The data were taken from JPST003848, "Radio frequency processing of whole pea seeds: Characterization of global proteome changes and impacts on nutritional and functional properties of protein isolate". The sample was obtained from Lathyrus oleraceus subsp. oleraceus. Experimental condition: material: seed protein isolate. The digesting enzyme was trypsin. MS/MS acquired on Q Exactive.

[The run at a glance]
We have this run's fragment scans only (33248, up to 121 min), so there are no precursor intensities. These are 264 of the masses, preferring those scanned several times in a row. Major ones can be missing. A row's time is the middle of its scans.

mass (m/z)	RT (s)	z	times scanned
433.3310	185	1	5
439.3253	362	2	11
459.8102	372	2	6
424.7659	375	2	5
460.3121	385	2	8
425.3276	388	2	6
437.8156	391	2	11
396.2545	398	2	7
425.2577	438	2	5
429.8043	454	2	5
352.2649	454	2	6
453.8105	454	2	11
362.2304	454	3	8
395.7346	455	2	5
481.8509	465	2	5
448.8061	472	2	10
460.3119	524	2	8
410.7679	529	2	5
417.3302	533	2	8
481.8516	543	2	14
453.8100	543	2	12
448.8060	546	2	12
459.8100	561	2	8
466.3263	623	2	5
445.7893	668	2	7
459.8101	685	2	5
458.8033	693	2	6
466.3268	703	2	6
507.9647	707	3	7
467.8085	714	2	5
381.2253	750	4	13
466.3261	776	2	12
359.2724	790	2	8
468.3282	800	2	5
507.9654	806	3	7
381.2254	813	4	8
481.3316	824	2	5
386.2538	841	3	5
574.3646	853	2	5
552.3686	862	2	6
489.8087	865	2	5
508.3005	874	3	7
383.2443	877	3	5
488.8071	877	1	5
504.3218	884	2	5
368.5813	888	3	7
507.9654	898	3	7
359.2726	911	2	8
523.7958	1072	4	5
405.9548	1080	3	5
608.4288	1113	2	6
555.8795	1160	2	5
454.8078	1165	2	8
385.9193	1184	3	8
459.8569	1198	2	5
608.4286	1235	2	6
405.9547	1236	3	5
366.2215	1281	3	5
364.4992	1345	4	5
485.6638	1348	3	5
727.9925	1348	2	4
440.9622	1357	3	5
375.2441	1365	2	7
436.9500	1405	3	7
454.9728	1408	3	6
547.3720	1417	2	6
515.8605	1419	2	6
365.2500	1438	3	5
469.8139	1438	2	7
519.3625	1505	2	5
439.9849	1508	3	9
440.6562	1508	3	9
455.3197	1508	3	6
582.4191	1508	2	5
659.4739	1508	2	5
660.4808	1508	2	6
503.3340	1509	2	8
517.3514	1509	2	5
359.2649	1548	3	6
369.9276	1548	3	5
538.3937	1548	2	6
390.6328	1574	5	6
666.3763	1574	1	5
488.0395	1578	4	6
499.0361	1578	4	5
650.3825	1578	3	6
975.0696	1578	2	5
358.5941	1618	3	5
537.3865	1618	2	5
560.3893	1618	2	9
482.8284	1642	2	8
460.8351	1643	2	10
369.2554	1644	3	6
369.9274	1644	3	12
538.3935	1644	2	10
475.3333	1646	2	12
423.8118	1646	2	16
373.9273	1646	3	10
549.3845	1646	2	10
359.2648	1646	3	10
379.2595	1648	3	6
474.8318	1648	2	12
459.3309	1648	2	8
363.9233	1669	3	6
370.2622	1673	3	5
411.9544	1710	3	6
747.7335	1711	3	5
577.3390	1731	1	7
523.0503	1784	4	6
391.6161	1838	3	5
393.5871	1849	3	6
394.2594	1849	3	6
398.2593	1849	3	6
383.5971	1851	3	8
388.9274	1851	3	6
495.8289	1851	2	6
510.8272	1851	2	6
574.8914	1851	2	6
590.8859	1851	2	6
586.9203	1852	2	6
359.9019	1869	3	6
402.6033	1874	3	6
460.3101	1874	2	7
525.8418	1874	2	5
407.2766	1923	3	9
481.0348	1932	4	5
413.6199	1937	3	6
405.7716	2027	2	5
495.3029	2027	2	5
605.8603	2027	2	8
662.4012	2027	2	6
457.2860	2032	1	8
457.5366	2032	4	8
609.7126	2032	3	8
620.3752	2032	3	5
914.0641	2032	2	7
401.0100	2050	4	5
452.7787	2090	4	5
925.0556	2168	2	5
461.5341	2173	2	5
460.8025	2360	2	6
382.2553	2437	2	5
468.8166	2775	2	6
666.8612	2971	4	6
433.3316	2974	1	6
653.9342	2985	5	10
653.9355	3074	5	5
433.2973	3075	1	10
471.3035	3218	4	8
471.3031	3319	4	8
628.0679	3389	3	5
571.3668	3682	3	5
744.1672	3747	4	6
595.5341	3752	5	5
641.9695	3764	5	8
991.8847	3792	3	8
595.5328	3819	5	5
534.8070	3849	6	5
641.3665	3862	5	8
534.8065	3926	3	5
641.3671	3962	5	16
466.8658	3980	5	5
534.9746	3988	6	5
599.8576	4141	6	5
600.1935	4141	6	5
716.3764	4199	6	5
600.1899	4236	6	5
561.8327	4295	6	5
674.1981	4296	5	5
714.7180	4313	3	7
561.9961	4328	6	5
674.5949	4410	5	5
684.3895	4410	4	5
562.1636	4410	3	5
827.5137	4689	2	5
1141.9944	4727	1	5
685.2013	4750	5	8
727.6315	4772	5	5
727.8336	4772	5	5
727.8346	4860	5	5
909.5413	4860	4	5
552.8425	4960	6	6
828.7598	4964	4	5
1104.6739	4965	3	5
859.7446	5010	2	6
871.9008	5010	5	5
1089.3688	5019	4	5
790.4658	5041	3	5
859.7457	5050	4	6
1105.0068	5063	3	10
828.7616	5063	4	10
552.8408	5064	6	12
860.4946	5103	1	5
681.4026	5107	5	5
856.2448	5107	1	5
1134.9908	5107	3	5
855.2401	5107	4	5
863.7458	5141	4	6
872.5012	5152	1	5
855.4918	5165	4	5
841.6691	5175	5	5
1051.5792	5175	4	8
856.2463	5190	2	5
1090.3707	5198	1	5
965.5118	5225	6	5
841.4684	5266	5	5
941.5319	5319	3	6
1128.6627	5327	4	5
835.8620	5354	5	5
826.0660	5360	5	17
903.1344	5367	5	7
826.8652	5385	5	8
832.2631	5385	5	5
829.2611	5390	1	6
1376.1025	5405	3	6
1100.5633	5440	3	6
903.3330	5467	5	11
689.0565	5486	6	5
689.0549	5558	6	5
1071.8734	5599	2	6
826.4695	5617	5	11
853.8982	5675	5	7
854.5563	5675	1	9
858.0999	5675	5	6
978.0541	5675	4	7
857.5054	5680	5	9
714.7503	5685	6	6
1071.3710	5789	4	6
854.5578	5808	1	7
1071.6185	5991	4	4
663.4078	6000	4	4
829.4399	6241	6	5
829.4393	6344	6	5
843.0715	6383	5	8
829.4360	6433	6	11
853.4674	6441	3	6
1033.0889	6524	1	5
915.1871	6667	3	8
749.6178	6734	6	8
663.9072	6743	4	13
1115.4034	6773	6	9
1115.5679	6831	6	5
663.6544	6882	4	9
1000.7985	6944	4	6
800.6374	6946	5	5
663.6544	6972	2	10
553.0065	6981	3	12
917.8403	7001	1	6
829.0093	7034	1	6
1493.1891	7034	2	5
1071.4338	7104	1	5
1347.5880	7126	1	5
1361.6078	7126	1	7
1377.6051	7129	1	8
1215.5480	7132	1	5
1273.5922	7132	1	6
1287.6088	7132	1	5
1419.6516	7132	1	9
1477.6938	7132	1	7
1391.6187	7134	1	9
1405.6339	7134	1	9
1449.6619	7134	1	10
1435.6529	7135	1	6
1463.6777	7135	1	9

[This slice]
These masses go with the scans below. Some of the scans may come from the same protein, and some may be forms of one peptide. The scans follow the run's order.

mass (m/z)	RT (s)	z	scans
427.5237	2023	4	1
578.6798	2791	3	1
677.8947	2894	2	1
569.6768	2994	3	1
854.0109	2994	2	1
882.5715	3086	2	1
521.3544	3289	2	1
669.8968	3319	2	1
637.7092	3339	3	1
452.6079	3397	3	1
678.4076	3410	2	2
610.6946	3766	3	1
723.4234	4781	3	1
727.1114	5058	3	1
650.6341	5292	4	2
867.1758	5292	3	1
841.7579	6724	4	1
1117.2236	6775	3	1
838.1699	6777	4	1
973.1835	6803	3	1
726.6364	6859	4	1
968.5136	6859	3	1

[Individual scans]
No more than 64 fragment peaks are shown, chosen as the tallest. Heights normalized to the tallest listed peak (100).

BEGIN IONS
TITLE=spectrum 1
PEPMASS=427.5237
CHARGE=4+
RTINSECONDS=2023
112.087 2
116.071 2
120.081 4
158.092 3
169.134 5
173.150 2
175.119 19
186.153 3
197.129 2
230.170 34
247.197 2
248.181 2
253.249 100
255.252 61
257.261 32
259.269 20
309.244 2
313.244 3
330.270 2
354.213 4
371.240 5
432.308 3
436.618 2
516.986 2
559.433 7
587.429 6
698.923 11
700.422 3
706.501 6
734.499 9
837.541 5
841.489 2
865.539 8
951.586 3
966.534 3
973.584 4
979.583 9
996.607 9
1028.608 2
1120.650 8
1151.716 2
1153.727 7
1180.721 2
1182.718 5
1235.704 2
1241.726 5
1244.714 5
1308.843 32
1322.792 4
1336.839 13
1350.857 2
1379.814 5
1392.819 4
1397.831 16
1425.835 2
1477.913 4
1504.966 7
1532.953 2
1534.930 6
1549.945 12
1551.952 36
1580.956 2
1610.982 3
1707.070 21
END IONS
Sequence: (+229.16)-K(+229.16)FMNK(+229.16)PVR (99%)
Labelled peaks: 175.119 is y1; 371.240 is y3; 973.584 is y6; 1120.650 is y7; 587.429 is b1; 734.499 is b2; 865.539 is b3; 979.583 is b4; 1336.839 is b5; 1532.953 is b7; 158.092 is y1-NH3; 354.213 is y3-NH3; 559.433 is a1; 706.501 is a2; 837.541 is a3; 951.586 is a4; 1308.843 is a5; 1504.966 is a7; 1707.070 is prec; 112.087 is immonium R-NH3; 120.081 is immonium F; 230.170 is cleaved tag

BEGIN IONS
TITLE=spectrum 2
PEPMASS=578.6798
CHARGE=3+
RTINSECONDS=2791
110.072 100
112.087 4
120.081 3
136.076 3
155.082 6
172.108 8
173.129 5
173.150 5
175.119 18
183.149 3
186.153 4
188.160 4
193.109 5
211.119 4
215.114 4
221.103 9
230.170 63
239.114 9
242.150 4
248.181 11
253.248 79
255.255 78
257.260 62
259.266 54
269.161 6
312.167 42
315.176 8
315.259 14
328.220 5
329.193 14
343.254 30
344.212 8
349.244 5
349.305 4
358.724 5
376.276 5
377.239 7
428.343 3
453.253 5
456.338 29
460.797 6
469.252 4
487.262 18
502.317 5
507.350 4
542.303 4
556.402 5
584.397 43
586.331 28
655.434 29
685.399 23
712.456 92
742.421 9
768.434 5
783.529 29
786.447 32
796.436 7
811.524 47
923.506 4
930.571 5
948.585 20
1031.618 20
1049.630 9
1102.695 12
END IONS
Sequence: (+229.16)-ILQAGVHTVVGTPGR (99%)
Labelled peaks: 175.119 is y1; 329.193 is y3; 487.262 is y5; 586.331 is y6; 685.399 is y7; 786.447 is y8; 923.506 is y9; 343.254 is b1; 456.338 is b2; 584.397 is b3; 655.434 is b4; 712.456 is b5; 811.524 is b6; 948.585 is b7; 1049.630 is b8; 215.114 is y2-NH3; 312.167 is y3-NH3; 469.252 is y5-H2O; 768.434 is y8-H2O; 453.253 is y9-H2O++; 930.571 is b7-H2O; 1031.618 is b8-H2O; 315.259 is a1; 428.343 is a2; 556.402 is a3; 783.529 is a6; 155.082 is PG internal; 211.119 is HT-CO internal; 221.103 is HT-H2O internal; 239.114 is HT internal; 242.150 is LQ internal; 110.072 is immonium H; 112.087 is immonium R-NH3; 230.170 is cleaved tag

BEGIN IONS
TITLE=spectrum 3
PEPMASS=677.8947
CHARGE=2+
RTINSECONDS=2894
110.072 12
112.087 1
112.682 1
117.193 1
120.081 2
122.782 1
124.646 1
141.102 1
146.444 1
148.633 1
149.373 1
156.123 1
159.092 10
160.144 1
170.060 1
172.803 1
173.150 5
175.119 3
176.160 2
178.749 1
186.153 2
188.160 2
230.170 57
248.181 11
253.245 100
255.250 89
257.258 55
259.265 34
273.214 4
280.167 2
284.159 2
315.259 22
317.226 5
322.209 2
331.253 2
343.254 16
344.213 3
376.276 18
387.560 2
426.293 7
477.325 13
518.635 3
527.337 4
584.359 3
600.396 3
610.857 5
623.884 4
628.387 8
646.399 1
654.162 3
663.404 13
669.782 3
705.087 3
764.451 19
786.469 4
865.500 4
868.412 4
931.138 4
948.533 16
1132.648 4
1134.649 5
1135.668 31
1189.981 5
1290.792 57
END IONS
Sequence: (+229.16)-LM(+15.99)TTWTK(+229.16) (99%)
Labelled peaks: 376.276 is y1; 477.325 is y2; 663.404 is y3; 764.451 is y4; 865.500 is y5; 343.254 is b1; 948.533 is y6-CH4SO; 426.293 is b2-CH4SO; 527.337 is b3-CH4SO; 628.387 is b4-CH4SO; 315.259 is a1; 159.092 is immonium W; 230.170 is cleaved tag

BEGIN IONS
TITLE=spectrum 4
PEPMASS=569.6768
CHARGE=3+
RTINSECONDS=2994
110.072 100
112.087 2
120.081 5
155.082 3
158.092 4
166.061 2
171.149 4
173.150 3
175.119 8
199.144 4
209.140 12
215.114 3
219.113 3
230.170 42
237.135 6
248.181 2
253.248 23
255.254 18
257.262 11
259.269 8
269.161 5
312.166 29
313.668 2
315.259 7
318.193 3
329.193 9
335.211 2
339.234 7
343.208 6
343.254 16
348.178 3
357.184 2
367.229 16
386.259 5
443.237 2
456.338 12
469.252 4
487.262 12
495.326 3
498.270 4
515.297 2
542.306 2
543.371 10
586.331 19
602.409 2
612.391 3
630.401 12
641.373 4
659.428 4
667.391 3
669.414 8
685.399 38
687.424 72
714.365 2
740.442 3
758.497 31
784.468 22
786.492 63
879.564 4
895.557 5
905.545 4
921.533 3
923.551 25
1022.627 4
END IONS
Sequence: (+229.16)-ILSSGVHVVVGTPGR (99%)
Labelled peaks: 175.119 is y1; 329.193 is y3; 487.262 is y5; 586.331 is y6; 685.399 is y7; 784.468 is y8; 921.533 is y9; 343.254 is b1; 456.338 is b2; 543.371 is b3; 630.401 is b4; 687.424 is b5; 786.492 is b6; 923.551 is b7; 1022.627 is b8; 158.092 is y1-NH3; 215.114 is y2-NH3; 312.166 is y3-NH3; 469.252 is y5-H2O; 667.391 is y7-H2O; 612.391 is b4-H2O; 669.414 is b5-H2O; 905.545 is b7-H2O; 315.259 is a1; 602.409 is a4; 659.428 is a5; 758.497 is a6; 895.557 is a7; 155.082 is PG internal; 171.149 is VV-CO internal; 199.144 is VV internal; 209.140 is VH-CO internal; 237.135 is VH internal; 110.072 is immonium H; 112.087 is immonium R-NH3; 230.170 is cleaved tag

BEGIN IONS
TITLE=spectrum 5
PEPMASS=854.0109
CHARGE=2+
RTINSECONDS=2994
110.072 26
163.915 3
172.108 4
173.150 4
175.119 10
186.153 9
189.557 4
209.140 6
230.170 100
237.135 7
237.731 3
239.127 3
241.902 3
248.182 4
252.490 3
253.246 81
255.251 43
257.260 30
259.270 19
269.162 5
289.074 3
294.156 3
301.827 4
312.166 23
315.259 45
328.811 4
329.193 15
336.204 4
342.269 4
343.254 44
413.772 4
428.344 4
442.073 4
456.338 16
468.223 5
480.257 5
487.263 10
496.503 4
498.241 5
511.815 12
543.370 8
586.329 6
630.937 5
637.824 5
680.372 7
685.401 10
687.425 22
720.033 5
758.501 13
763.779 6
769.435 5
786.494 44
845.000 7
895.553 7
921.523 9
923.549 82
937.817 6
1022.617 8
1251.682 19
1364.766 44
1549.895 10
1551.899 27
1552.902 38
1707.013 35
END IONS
Same neutral mass as scan 4, at another charge and at about the same time. The peaks in common include scan 4's b7, b8, y1, y3, y5, y6, y7 and y9.
Sequence: (+229.16)-ILSSGVHVVVGTPGR (99%)
Labelled peaks: 175.119 is y1; 329.193 is y3; 487.263 is y5; 586.329 is y6; 685.401 is y7; 921.523 is y9; 1251.682 is y13; 1364.766 is y14; 343.254 is b1; 456.338 is b2; 543.370 is b3; 687.425 is b5; 786.494 is b6; 923.549 is b7; 1022.617 is b8; 511.815 is b8++; 312.166 is y3-NH3; 315.259 is a1; 428.344 is a2; 758.501 is a6; 895.553 is a7; 845.000 is prec-H2O++; 1707.013 is prec; 209.140 is VH-CO internal; 237.135 is VH internal; 294.156 is GVH internal; 336.204 is VHV internal; 110.072 is immonium H; 230.170 is cleaved tag

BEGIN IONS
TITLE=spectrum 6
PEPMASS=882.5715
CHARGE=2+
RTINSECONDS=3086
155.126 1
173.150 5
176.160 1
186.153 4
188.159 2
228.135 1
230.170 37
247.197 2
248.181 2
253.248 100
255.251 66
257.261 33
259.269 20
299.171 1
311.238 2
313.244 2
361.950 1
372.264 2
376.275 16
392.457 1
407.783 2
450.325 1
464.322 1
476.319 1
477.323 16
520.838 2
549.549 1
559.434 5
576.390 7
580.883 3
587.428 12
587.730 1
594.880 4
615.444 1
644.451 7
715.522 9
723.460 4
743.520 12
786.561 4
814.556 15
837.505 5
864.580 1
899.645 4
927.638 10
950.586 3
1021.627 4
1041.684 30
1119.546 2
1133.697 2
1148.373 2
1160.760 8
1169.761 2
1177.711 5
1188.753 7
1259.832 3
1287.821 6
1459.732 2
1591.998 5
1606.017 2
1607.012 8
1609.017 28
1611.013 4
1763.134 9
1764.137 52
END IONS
Sequence: (+229.16)-K(+229.16)GVAINFVTK(+229.16) (99%)
Labelled peaks: 376.275 is y1; 477.323 is y2; 576.390 is y3; 723.460 is y4; 837.505 is y5; 950.586 is y6; 1021.627 is y7; 1177.711 is y9; 587.428 is b1; 644.451 is b2; 743.520 is b3; 814.556 is b4; 927.638 is b5; 464.322 is b5++; 1041.684 is b6; 1188.753 is b7; 594.880 is b7++; 1287.821 is b8; 559.434 is a1; 715.522 is a3; 786.561 is a4; 899.645 is a5; 1160.760 is a7; 1259.832 is a8; 1764.137 is prec; 228.135 is GVA internal; 299.171 is AIN internal; 230.170 is cleaved tag

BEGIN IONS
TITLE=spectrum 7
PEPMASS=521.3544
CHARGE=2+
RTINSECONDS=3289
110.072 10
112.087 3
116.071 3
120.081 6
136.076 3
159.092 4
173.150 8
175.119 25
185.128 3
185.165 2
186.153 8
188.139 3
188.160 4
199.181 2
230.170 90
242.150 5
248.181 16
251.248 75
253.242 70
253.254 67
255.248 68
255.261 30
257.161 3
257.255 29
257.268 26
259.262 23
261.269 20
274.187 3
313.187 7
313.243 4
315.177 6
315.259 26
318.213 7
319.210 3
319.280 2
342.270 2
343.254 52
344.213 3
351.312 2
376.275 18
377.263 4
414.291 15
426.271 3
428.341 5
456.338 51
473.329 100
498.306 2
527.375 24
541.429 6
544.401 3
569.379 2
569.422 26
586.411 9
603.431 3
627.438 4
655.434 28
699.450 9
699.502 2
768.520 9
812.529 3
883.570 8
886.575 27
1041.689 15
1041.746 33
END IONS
Sequence: (+229.16)-IALQLVR (80%)
Labelled peaks: 175.119 is y1; 274.187 is y2; 699.450 is y6; 343.254 is b1; 414.291 is b2; 527.375 is b3; 655.434 is b4; 768.520 is b5; 257.161 is y2-NH3; 498.306 is y4-NH3; 315.259 is a1; 627.438 is a4; 112.087 is immonium R-NH3; 230.170 is cleaved tag

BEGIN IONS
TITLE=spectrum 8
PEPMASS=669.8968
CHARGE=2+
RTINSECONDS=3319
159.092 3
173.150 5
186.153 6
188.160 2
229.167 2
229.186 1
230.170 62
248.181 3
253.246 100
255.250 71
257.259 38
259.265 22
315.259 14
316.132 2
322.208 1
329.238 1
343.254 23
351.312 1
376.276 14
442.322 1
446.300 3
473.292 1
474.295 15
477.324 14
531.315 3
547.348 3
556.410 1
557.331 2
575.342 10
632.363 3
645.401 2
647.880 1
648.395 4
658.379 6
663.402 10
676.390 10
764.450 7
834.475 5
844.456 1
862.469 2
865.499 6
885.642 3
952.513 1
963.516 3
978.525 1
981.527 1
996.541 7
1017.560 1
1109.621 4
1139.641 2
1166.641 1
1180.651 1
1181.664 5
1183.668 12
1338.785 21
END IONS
Against scan 3, the neutral mass is about 16.00 Da lighter. The peaks in common include that scan's b1, y1, y2, y3, y4 and y5.
Sequence: (+229.16)-LMTTWTK(+229.16) (99%)
Labelled peaks: 376.276 is y1; 477.324 is y2; 663.402 is y3; 764.450 is y4; 865.499 is y5; 996.541 is y6; 343.254 is b1; 474.295 is b2; 575.342 is b3; 676.390 is b4; 862.469 is b5; 963.516 is b6; 978.525 is y6-H2O; 557.331 is b3-H2O; 658.379 is b4-H2O; 844.456 is b5-H2O; 315.259 is a1; 446.300 is a2; 547.348 is a3; 648.395 is a4; 834.475 is a5; 1338.785 is prec; 159.092 is immonium W; 230.170 is cleaved tag

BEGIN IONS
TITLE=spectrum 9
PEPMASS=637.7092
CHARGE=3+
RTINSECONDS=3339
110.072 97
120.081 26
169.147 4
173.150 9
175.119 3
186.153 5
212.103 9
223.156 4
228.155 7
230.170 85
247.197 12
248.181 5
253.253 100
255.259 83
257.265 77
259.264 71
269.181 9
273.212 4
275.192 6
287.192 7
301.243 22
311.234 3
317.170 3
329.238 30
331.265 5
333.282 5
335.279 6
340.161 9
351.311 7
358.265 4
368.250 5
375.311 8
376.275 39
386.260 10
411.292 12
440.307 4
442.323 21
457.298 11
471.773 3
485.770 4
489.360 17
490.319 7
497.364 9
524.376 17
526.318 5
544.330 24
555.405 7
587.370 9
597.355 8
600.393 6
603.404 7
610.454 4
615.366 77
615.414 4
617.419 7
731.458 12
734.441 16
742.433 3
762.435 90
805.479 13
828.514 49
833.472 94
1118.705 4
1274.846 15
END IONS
Sequence: (+229.16)-GVASAFAHLPNQLK(+229.16) (90%)
Labelled peaks: 376.275 is y1; 489.360 is y2; 617.419 is y3; 731.458 is y4; 828.514 is y5; 287.192 is b1; 386.260 is b2; 457.298 is b3; 544.330 is b4; 615.366 is b5; 762.435 is b6; 833.472 is b7; 485.770 is b8++; 600.393 is y3-NH3; 368.250 is b2-H2O; 526.318 is b4-H2O; 597.355 is b5-H2O; 358.265 is a2; 587.370 is a5; 734.441 is a6; 805.479 is a7; 212.103 is PN internal; 340.161 is PNQ internal; 110.072 is immonium H; 120.081 is immonium F; 230.170 is cleaved tag

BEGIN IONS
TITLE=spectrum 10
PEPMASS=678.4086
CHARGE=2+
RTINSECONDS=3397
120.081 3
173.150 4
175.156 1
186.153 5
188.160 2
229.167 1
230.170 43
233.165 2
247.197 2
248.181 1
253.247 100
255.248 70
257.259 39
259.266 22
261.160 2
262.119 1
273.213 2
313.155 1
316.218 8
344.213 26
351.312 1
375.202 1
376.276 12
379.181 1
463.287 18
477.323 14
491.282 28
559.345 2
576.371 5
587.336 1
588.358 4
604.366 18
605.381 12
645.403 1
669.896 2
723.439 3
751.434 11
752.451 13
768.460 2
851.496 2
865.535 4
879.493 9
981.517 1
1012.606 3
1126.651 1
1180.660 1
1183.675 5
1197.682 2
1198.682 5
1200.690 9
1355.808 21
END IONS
Sequence: (+229.16)-NFLFQTK(+229.16) (99%)
Labelled peaks: 376.276 is y1; 477.323 is y2; 605.381 is y3; 752.451 is y4; 865.535 is y5; 1012.606 is y6; 344.213 is b1; 491.282 is b2; 604.366 is b3; 751.434 is b4; 879.493 is b5; 588.358 is y3-NH3; 587.336 is b3-NH3; 316.218 is a1; 463.287 is a2; 576.371 is a3; 723.439 is a4; 851.496 is a5; 669.896 is prec-NH3++; 1355.808 is prec; 120.081 is immonium F; 230.170 is cleaved tag

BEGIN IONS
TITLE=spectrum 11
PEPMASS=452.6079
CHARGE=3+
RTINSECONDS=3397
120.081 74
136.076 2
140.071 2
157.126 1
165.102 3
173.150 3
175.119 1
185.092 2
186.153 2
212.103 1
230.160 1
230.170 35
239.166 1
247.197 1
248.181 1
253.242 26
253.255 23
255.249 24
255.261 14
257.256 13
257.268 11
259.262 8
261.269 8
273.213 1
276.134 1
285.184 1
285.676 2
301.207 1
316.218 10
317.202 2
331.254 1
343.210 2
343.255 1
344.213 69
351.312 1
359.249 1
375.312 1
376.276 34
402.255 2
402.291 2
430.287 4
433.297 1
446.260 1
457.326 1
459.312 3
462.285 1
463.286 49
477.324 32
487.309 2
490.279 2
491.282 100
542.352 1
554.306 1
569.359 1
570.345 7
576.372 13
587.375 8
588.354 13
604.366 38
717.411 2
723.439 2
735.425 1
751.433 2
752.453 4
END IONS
The same neutral mass as scan 10, in a different charge state and at about the same time. Shared peaks include that scan's b1, b2, b3, b4, y1, y2 and y4.
Sequence: (+229.16)-NFLFQTK(+229.16) (98%)
Labelled peaks: 376.276 is y1; 477.324 is y2; 239.166 is y2++; 752.453 is y4; 344.213 is b1; 491.282 is b2; 604.366 is b3; 751.433 is b4; 359.249 is y1-NH3; 459.312 is y2-H2O; 230.160 is y2-H2O++; 587.375 is y3-H2O; 588.354 is y3-NH3; 735.425 is y4-NH3; 316.218 is a1; 463.286 is a2; 576.372 is a3; 723.439 is a4; 276.134 is FQ internal; 120.081 is immonium F; 230.170 is cleaved tag

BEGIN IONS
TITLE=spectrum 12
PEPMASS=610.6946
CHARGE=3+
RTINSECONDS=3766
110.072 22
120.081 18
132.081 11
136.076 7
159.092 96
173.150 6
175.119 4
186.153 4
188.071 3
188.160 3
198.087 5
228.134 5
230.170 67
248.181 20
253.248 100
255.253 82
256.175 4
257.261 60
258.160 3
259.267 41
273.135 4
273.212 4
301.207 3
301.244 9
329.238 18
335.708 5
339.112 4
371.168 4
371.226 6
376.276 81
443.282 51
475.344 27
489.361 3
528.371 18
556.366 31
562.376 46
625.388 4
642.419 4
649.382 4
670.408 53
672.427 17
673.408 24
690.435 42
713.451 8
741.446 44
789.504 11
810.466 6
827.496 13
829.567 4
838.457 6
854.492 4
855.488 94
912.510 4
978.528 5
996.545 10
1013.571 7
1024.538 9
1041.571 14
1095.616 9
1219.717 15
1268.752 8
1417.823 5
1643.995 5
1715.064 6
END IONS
Sequence: (+229.16)-VNINANWVQSVK(+229.16) (99%)
Labelled peaks: 376.276 is y1; 475.344 is y2; 562.376 is y3; 690.435 is y4; 789.504 is y5; 329.238 is b1; 443.282 is b2; 556.366 is b3; 670.408 is b4; 741.446 is b5; 855.488 is b6; 1041.571 is b7; 672.427 is y4-H2O; 673.408 is y4-NH3; 838.457 is b6-NH3; 1024.538 is b7-NH3; 301.244 is a1; 528.371 is a3; 713.451 is a5; 827.496 is a6; 1013.571 is a7; 228.134 is NI internal; 159.092 is immonium W; 230.170 is cleaved tag

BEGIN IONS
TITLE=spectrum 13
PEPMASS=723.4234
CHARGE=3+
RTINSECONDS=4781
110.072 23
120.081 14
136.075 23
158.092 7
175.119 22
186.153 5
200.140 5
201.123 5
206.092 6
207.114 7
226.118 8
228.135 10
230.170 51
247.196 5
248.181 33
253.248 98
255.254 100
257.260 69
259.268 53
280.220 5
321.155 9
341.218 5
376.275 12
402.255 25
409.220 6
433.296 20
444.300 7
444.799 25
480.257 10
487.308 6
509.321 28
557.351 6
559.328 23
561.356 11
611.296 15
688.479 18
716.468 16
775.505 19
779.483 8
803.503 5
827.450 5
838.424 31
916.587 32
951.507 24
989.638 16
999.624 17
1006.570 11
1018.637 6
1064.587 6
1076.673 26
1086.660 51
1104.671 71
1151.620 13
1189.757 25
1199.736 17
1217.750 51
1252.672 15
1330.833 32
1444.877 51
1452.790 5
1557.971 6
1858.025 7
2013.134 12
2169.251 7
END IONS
Sequence: (+229.16)-K(+229.16)ESLTSLLNLMAAYR (99%)
Labelled peaks: 175.119 is y1; 409.220 is y3; 480.257 is y4; 611.296 is y5; 838.424 is y7; 951.507 is y8; 1064.587 is y9; 1151.620 is y10; 1252.672 is y11; 1452.790 is y13; 716.468 is b2; 803.503 is b3; 402.255 is b3++; 916.587 is b4; 509.321 is b5++; 1104.671 is b6; 1217.750 is b7; 1330.833 is b8; 1444.877 is b9; 1557.971 is b10; 779.483 is b10++; 158.092 is y1-NH3; 321.155 is y2-NH3; 999.624 is b5-H2O; 1086.660 is b6-H2O; 1199.736 is b7-H2O; 688.479 is a2; 775.505 is a3; 1076.673 is a6; 1189.757 is a7; 200.140 is LN-CO internal; 201.123 is SL internal; 228.135 is LN internal; 341.218 is LLN internal; 136.075 is immonium Y; 230.170 is cleaved tag

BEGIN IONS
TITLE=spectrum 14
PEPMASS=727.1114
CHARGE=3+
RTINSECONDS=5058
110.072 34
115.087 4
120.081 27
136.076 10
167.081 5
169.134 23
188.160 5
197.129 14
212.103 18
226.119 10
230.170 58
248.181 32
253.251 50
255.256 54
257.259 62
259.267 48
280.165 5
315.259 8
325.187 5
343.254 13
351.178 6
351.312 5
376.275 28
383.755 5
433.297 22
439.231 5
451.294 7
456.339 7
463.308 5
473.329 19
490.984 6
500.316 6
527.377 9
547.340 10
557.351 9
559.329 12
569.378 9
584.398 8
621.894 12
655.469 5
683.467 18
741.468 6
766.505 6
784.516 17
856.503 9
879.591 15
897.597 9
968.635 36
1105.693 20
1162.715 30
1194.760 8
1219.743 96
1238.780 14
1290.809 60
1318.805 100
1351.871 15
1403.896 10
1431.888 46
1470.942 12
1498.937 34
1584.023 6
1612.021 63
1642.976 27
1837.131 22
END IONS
Sequence: unidentified

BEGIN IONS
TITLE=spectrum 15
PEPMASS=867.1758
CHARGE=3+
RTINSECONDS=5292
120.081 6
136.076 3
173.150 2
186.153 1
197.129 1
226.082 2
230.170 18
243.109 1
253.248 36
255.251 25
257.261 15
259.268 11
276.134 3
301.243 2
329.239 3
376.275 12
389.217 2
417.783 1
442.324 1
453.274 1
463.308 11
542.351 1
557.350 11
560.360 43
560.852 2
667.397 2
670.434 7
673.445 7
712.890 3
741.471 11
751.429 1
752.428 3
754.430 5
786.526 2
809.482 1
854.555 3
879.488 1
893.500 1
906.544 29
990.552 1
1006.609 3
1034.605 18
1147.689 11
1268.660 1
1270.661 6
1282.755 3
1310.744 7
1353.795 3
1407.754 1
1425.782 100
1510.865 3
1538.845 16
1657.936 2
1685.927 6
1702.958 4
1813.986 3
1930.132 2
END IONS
Sequence: (+229.16)-GFK(+229.16)DQIYDIFQLLPSK(+229.16) (99%)
Labelled peaks: 376.275 is y1; 463.308 is y2; 560.360 is y3; 673.445 is y4; 786.526 is y5; 906.544 is b4; 1034.605 is b5; 1147.689 is b6; 1310.744 is b7; 1425.782 is b8; 1685.927 is b10; 1813.986 is b11; 542.351 is y3-H2O; 1407.754 is b8-H2O; 1006.609 is a5; 1282.755 is a7; 1657.936 is a10; 276.134 is FQ internal; 389.217 is IFQ internal; 120.081 is immonium F; 136.076 is immonium Y; 230.170 is cleaved tag

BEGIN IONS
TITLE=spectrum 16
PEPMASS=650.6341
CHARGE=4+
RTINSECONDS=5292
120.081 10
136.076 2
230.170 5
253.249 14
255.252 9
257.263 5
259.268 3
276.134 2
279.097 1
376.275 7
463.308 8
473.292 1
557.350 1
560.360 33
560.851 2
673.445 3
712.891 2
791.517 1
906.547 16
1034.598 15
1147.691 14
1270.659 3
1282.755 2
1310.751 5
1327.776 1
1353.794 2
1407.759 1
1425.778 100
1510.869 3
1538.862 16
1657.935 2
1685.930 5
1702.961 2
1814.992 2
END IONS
The same neutral mass as scan 15, at another charge and at about the same time. The peaks in common include scan 15's b6, b7, b8, b10, y1, y2, y3 and y4.
Sequence: (+229.16)-GFK(+229.16)DQIYDIFQLLPSK(+229.16) (99%)
Labelled peaks: 376.275 is y1; 463.308 is y2; 560.360 is y3; 673.445 is y4; 791.517 is b3; 906.547 is b4; 1034.598 is b5; 1147.691 is b6; 1310.751 is b7; 1425.778 is b8; 1538.862 is b9; 1685.930 is b10; 1407.759 is b8-H2O; 1282.755 is a7; 1510.869 is a9; 1657.935 is a10; 276.134 is FQ internal; 279.097 is YD internal; 473.292 is K(+229.16)D internal; 120.081 is immonium F; 136.076 is immonium Y; 230.170 is cleaved tag

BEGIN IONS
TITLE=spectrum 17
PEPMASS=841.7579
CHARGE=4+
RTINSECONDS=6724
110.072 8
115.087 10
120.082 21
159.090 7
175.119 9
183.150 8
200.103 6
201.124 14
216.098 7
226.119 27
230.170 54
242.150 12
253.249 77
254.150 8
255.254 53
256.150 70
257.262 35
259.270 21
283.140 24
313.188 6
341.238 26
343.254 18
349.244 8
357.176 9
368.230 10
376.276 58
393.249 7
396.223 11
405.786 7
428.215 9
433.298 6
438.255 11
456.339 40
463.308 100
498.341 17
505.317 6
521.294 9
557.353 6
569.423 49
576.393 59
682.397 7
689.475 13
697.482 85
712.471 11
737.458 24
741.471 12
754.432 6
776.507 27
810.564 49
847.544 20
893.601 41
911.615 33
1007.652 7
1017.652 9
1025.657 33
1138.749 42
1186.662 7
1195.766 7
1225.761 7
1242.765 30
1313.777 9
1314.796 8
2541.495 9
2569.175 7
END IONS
Sequence: (+229.16)-LLLQLTNIGDSALDLQALPQGLASLLSK(+229.16) (99%)
Labelled peaks: 376.276 is y1; 463.308 is y2; 576.393 is y3; 689.475 is y4; 776.507 is y5; 847.544 is y6; 1017.652 is y8; 1242.765 is y10; 343.254 is b1; 456.339 is b2; 569.423 is b3; 697.482 is b4; 810.564 is b5; 911.615 is b6; 1025.657 is b7; 1138.749 is b8; 1195.766 is b9; 893.601 is b6-H2O; 1007.652 is b7-H2O; 200.103 is QA internal; 201.124 is SL internal; 216.098 is TN internal; 226.119 is PQ internal; 242.150 is LQ internal; 283.140 is PQG internal; 313.188 is LQA internal; 357.176 is DLQ internal; 396.223 is LPQG internal; 428.215 is DLQA internal; 230.170 is cleaved tag

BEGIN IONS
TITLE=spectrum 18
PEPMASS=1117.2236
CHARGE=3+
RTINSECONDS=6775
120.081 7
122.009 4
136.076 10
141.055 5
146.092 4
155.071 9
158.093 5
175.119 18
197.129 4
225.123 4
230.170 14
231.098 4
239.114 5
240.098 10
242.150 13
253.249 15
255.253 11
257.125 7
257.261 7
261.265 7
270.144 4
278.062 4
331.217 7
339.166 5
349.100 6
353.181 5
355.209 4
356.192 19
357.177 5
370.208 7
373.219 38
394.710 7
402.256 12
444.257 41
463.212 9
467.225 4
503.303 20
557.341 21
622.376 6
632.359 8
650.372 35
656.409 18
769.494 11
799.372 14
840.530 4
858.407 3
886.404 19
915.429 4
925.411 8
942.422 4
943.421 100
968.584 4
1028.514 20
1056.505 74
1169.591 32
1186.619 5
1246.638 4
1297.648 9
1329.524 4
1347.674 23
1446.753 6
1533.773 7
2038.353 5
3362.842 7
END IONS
Sequence: [+229.1629]-TATFC[+45.9877]SGILQQLDYSVTEC[+45.9877]QALVLAPTR (90%)
Labelled peaks: 175.119 is y1; 373.219 is y3; 444.257 is y4; 557.341 is y5; 656.409 is y6; 769.494 is y7; 840.530 is y8; 968.584 is y9; 1246.638 is y11; 1347.674 is y12; 1446.753 is y13; 1533.773 is y14; 331.217 is b1; 402.256 is b2; 503.303 is b3; 650.372 is b4; 799.372 is b5; 886.404 is b6; 943.421 is b7; 1056.505 is b8; 1169.591 is b9; 1297.648 is b10; 158.093 is y1-NH3; 355.209 is y3-H2O; 356.192 is y3-NH3; 632.359 is b4-H2O; 925.411 is b7-H2O; 622.376 is a4; 858.407 is a6; 915.429 is a7; 1028.514 is a8; 231.098 is TE internal; 242.150 is LQ internal; 257.125 is QQ internal; 270.144 is APT internal; 278.062 is C[+45.9877]Q internal; 349.100 is C[+45.9877]QA internal; 357.177 is QLD internal; 370.208 is LQQ internal; 120.081 is immonium F; 136.076 is immonium Y; 230.170 is cleaved tag

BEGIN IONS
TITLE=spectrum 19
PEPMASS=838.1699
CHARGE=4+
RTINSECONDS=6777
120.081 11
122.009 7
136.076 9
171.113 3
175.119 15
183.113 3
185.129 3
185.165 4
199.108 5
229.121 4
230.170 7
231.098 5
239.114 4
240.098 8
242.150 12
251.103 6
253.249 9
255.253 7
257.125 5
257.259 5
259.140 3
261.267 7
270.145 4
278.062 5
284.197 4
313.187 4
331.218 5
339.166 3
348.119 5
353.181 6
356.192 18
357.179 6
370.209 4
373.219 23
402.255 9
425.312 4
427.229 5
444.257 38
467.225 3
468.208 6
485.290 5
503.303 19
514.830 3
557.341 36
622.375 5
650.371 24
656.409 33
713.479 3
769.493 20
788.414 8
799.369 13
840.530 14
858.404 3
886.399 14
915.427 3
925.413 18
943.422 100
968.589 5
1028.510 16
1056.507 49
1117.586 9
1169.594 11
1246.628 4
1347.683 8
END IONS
Same neutral mass as scan 18, in a different charge state and at about the same time. Shared peaks include scan 18's y4, y5, y6, y7, y8, y9, y11 and y12.
Sequence: [+229.1629]-TATFC[+45.9877]SGILQQLDYSVTEC[+45.9877]QALVLAPTR (90%)
Labelled peaks: 175.119 is y1; 373.219 is y3; 444.257 is y4; 557.341 is y5; 656.409 is y6; 769.493 is y7; 840.530 is y8; 968.589 is y9; 1117.586 is y10; 1246.628 is y11; 1347.683 is y12; 331.218 is b1; 402.255 is b2; 503.303 is b3; 650.371 is b4; 799.369 is b5; 886.399 is b6; 943.422 is b7; 1056.507 is b8; 1169.594 is b9; 259.140 is y2-NH3; 356.192 is y3-NH3; 427.229 is y4-NH3; 485.290 is b3-H2O; 925.413 is b7-H2O; 622.375 is a4; 858.404 is a6; 915.427 is a7; 1028.510 is a8; 171.113 is GI internal; 185.129 is AL internal; 199.108 is PT internal; 231.098 is TE internal; 242.150 is LQ internal; 251.103 is YS internal; 257.125 is QQ internal; 270.145 is APT internal; 278.062 is C[+45.9877]Q internal; 284.197 is GIL internal; 313.187 is QAL internal; 357.179 is QLD internal; 370.209 is LQQ internal; 120.081 is immonium F; 136.076 is immonium Y; 230.170 is cleaved tag

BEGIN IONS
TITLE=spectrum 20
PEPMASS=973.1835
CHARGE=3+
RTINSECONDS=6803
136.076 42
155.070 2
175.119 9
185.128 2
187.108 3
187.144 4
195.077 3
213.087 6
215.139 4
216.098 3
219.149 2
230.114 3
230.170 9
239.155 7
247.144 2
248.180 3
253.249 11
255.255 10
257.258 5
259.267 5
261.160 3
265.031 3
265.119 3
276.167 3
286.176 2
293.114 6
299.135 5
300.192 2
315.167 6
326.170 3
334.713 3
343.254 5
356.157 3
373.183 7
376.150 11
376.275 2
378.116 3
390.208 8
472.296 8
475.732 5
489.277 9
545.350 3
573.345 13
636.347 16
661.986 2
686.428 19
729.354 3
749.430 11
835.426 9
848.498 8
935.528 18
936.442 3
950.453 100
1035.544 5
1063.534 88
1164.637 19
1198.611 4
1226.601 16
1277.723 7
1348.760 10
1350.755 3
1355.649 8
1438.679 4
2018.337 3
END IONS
Sequence: [+229.1629]-LETLC[+45.9877]DLYETLAITQSVIFVNTR (90%)
Labelled peaks: 175.119 is y1; 276.167 is y2; 390.208 is y3; 489.277 is y4; 636.347 is y5; 749.430 is y6; 848.498 is y7; 935.528 is y8; 1164.637 is y10; 1277.723 is y11; 1348.760 is y12; 343.254 is b1; 472.296 is b2; 573.345 is b3; 686.428 is b4; 835.426 is b5; 950.453 is b6; 1063.534 is b7; 1226.601 is b8; 1355.649 is b9; 373.183 is y3-NH3; 1438.679 is b10-H2O; 545.350 is a3; 1035.544 is a7; 1198.611 is a8; 185.128 is LA internal; 187.108 is SV internal; 187.144 is TL-CO internal; 215.139 is TL internal; 216.098 is QS internal; 219.149 is FV-CO internal; 230.114 is TQ internal; 247.144 is FV internal; 261.160 is IF internal; 265.031 is C[+45.9877]D internal; 265.119 is YE-CO internal; 286.176 is TLA internal; 293.114 is YE internal; 300.192 is SVI internal; 315.167 is QSV internal; 378.116 is LC[+45.9877]D internal; 136.076 is immonium Y; 230.170 is cleaved tag

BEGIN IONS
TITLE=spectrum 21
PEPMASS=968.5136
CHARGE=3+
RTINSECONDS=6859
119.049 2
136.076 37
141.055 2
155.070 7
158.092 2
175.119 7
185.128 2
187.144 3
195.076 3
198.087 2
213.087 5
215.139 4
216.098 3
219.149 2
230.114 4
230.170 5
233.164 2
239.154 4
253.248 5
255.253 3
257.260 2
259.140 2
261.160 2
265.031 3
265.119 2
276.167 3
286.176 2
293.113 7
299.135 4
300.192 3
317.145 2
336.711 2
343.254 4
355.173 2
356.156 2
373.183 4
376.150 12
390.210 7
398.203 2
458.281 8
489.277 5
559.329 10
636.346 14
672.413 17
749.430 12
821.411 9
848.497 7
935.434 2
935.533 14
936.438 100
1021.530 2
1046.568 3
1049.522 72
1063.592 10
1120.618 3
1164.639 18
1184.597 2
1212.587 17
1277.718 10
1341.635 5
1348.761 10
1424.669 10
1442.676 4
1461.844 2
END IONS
Sequence: [+229.1629]-LDTLC[+45.9877]DLYETLAITQSVIFVNTR (90%)
Labelled peaks: 175.119 is y1; 276.167 is y2; 390.210 is y3; 489.277 is y4; 636.346 is y5; 749.430 is y6; 848.497 is y7; 935.533 is y8; 1063.592 is y9; 1164.639 is y10; 1277.718 is y11; 1348.761 is y12; 1461.844 is y13; 343.254 is b1; 458.281 is b2; 559.329 is b3; 672.413 is b4; 821.411 is b5; 936.438 is b6; 1049.522 is b7; 1212.587 is b8; 1341.635 is b9; 1442.676 is b10; 158.092 is y1-NH3; 259.140 is y2-NH3; 373.183 is y3-NH3; 1046.568 is y9-NH3; 1424.669 is b10-H2O; 1021.530 is a7; 1184.597 is a8; 185.128 is LA internal; 187.144 is TL-CO internal; 198.087 is QS-H2O internal; 215.139 is TL internal; 216.098 is QS internal; 230.114 is TQ internal; 233.164 is IF-CO internal; 261.160 is IF internal; 265.031 is C[+45.9877]D internal; 265.119 is YE-CO internal; 286.176 is TLA internal; 293.113 is YE internal; 299.135 is TQS-H2O internal; 300.192 is SVI internal; 317.145 is TQS internal; 136.076 is immonium Y; 230.170 is cleaved tag

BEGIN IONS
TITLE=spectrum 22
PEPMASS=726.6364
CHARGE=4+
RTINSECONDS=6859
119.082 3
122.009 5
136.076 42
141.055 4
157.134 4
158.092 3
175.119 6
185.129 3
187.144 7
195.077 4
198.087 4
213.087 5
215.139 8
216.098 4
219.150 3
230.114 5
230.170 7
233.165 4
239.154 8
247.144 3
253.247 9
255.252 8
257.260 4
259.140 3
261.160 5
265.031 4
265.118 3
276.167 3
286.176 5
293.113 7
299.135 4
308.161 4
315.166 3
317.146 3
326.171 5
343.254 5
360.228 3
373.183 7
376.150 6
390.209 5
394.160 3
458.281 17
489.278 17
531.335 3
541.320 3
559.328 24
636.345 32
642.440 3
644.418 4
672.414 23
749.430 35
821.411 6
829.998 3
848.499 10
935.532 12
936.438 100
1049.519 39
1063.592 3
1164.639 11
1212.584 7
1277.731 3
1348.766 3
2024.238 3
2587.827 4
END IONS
Same neutral mass as scan 21, in a different charge state and at about the same time. The peaks in common include scan 21's y5, y6, y7, y8, y9, y10, y11 and y12.
Sequence: [+229.1629]-LDTLC[+45.9877]DLYETLAITQSVIFVNTR (90%)
Labelled peaks: 175.119 is y1; 276.167 is y2; 390.209 is y3; 489.278 is y4; 636.345 is y5; 749.430 is y6; 848.499 is y7; 935.532 is y8; 1063.592 is y9; 1164.639 is y10; 1277.731 is y11; 1348.766 is y12; 343.254 is b1; 458.281 is b2; 559.328 is b3; 672.414 is b4; 821.411 is b5; 936.438 is b6; 1049.519 is b7; 1212.584 is b8; 158.092 is y1-NH3; 259.140 is y2-NH3; 373.183 is y3-NH3; 541.320 is b3-H2O; 531.335 is a3; 644.418 is a4; 157.134 is LA-CO internal; 185.129 is LA internal; 187.144 is TL-CO internal; 198.087 is QS-H2O internal; 215.139 is TL internal; 216.098 is QS internal; 219.150 is FV-CO internal; 230.114 is TQ internal; 233.165 is IF-CO internal; 247.144 is FV internal; 261.160 is IF internal; 265.031 is C[+45.9877]D internal; 265.118 is YE-CO internal; 286.176 is TLA internal; 293.113 is YE internal; 299.135 is TQS-H2O internal; 315.166 is QSV internal; 317.146 is TQS internal; 360.228 is VIF internal; 376.150 is YET-H2O internal; 394.160 is YET internal; 136.076 is immonium Y; 230.170 is cleaved tag

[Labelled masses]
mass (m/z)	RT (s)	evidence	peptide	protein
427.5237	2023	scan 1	(+229.16)-K(+229.16)FMNK(+229.16)PVR	RNA helicase (Q8H1A5)
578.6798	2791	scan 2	(+229.16)-ILQAGVHTVVGTPGR	a variant or close relative of RNA helicase (Q8H1A5)
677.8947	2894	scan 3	(+229.16)-LM(+15.99)TTWTK(+229.16)	Aminopeptidase (A0A9D4WJM1)
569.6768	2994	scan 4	(+229.16)-ILSSGVHVVVGTPGR	RNA helicase (Q8H1A5)
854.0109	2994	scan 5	(+229.16)-ILSSGVHVVVGTPGR	RNA helicase (Q8H1A5)
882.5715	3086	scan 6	(+229.16)-K(+229.16)GVAINFVTK(+229.16)	RNA helicase (Q8H1A5)
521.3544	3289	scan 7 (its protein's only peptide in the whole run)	(+229.16)-IALQLVR (uncertain)	Lon protease homolog, mitochondrial (A0A9D4WDI7), if the peptide is right (rests on one peptide)
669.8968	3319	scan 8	(+229.16)-LMTTWTK(+229.16)	Aminopeptidase (A0A9D4WJM1)
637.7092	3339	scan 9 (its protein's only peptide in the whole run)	(+229.16)-GVASAFAHLPNQLK(+229.16)	Essential protein Yae1 N-terminal domain-containing protein (A0A9D4VS73) (rests on one peptide)
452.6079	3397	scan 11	(+229.16)-NFLFQTK(+229.16)	Aminopeptidase (A0A9D4WJM1)
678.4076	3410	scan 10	(+229.16)-NFLFQTK(+229.16)	Aminopeptidase (A0A9D4WJM1)
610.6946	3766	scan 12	(+229.16)-VNINANWVQSVK(+229.16)	Aminopeptidase (A0A9D4WJM1)
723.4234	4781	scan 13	(+229.16)-K(+229.16)ESLTSLLNLMAAYR	Aminopeptidase (A0A9D4WJM1)
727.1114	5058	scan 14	unknown	-
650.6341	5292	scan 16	(+229.16)-GFK(+229.16)DQIYDIFQLLPSK(+229.16)	RNA helicase (Q8H1A5)
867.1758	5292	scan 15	(+229.16)-GFK(+229.16)DQIYDIFQLLPSK(+229.16)	RNA helicase (Q8H1A5)
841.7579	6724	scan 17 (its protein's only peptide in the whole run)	(+229.16)-LLLQLTNIGDSALDLQALPQGLASLLSK(+229.16)	Acetyl-coenzyme-A carboxylase (A0A9D4WWK3) (rests on one peptide)
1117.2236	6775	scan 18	[+229.1629]-TATFC[+45.9877]SGILQQLDYSVTEC[+45.9877]QALVLAPTR	RNA helicase (Q8H1A5)
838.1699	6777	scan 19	[+229.1629]-TATFC[+45.9877]SGILQQLDYSVTEC[+45.9877]QALVLAPTR	RNA helicase (Q8H1A5)
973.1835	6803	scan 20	[+229.1629]-LETLC[+45.9877]DLYETLAITQSVIFVNTR	a variant or close relative of RNA helicase (Q8H1A5)
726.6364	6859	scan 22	[+229.1629]-LDTLC[+45.9877]DLYETLAITQSVIFVNTR	RNA helicase (Q8H1A5)
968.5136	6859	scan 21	[+229.1629]-LDTLC[+45.9877]DLYETLAITQSVIFVNTR	RNA helicase (Q8H1A5)

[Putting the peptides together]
- Scans 1, 2, 4, 5, 6, 15, 16, 18, 19, 20, 21 and 22: 8 peptides of RNA helicase (KIW84_013648, Q8H1A5) or of its close relatives.
- Scans 3, 8, 10, 11, 12 and 13: 4 peptides of Aminopeptidase (KIW84_051242, A0A9D4WJM1). These scans cover residues 499-505, 555-561, 634-648 and 898-909 of its 926 residues.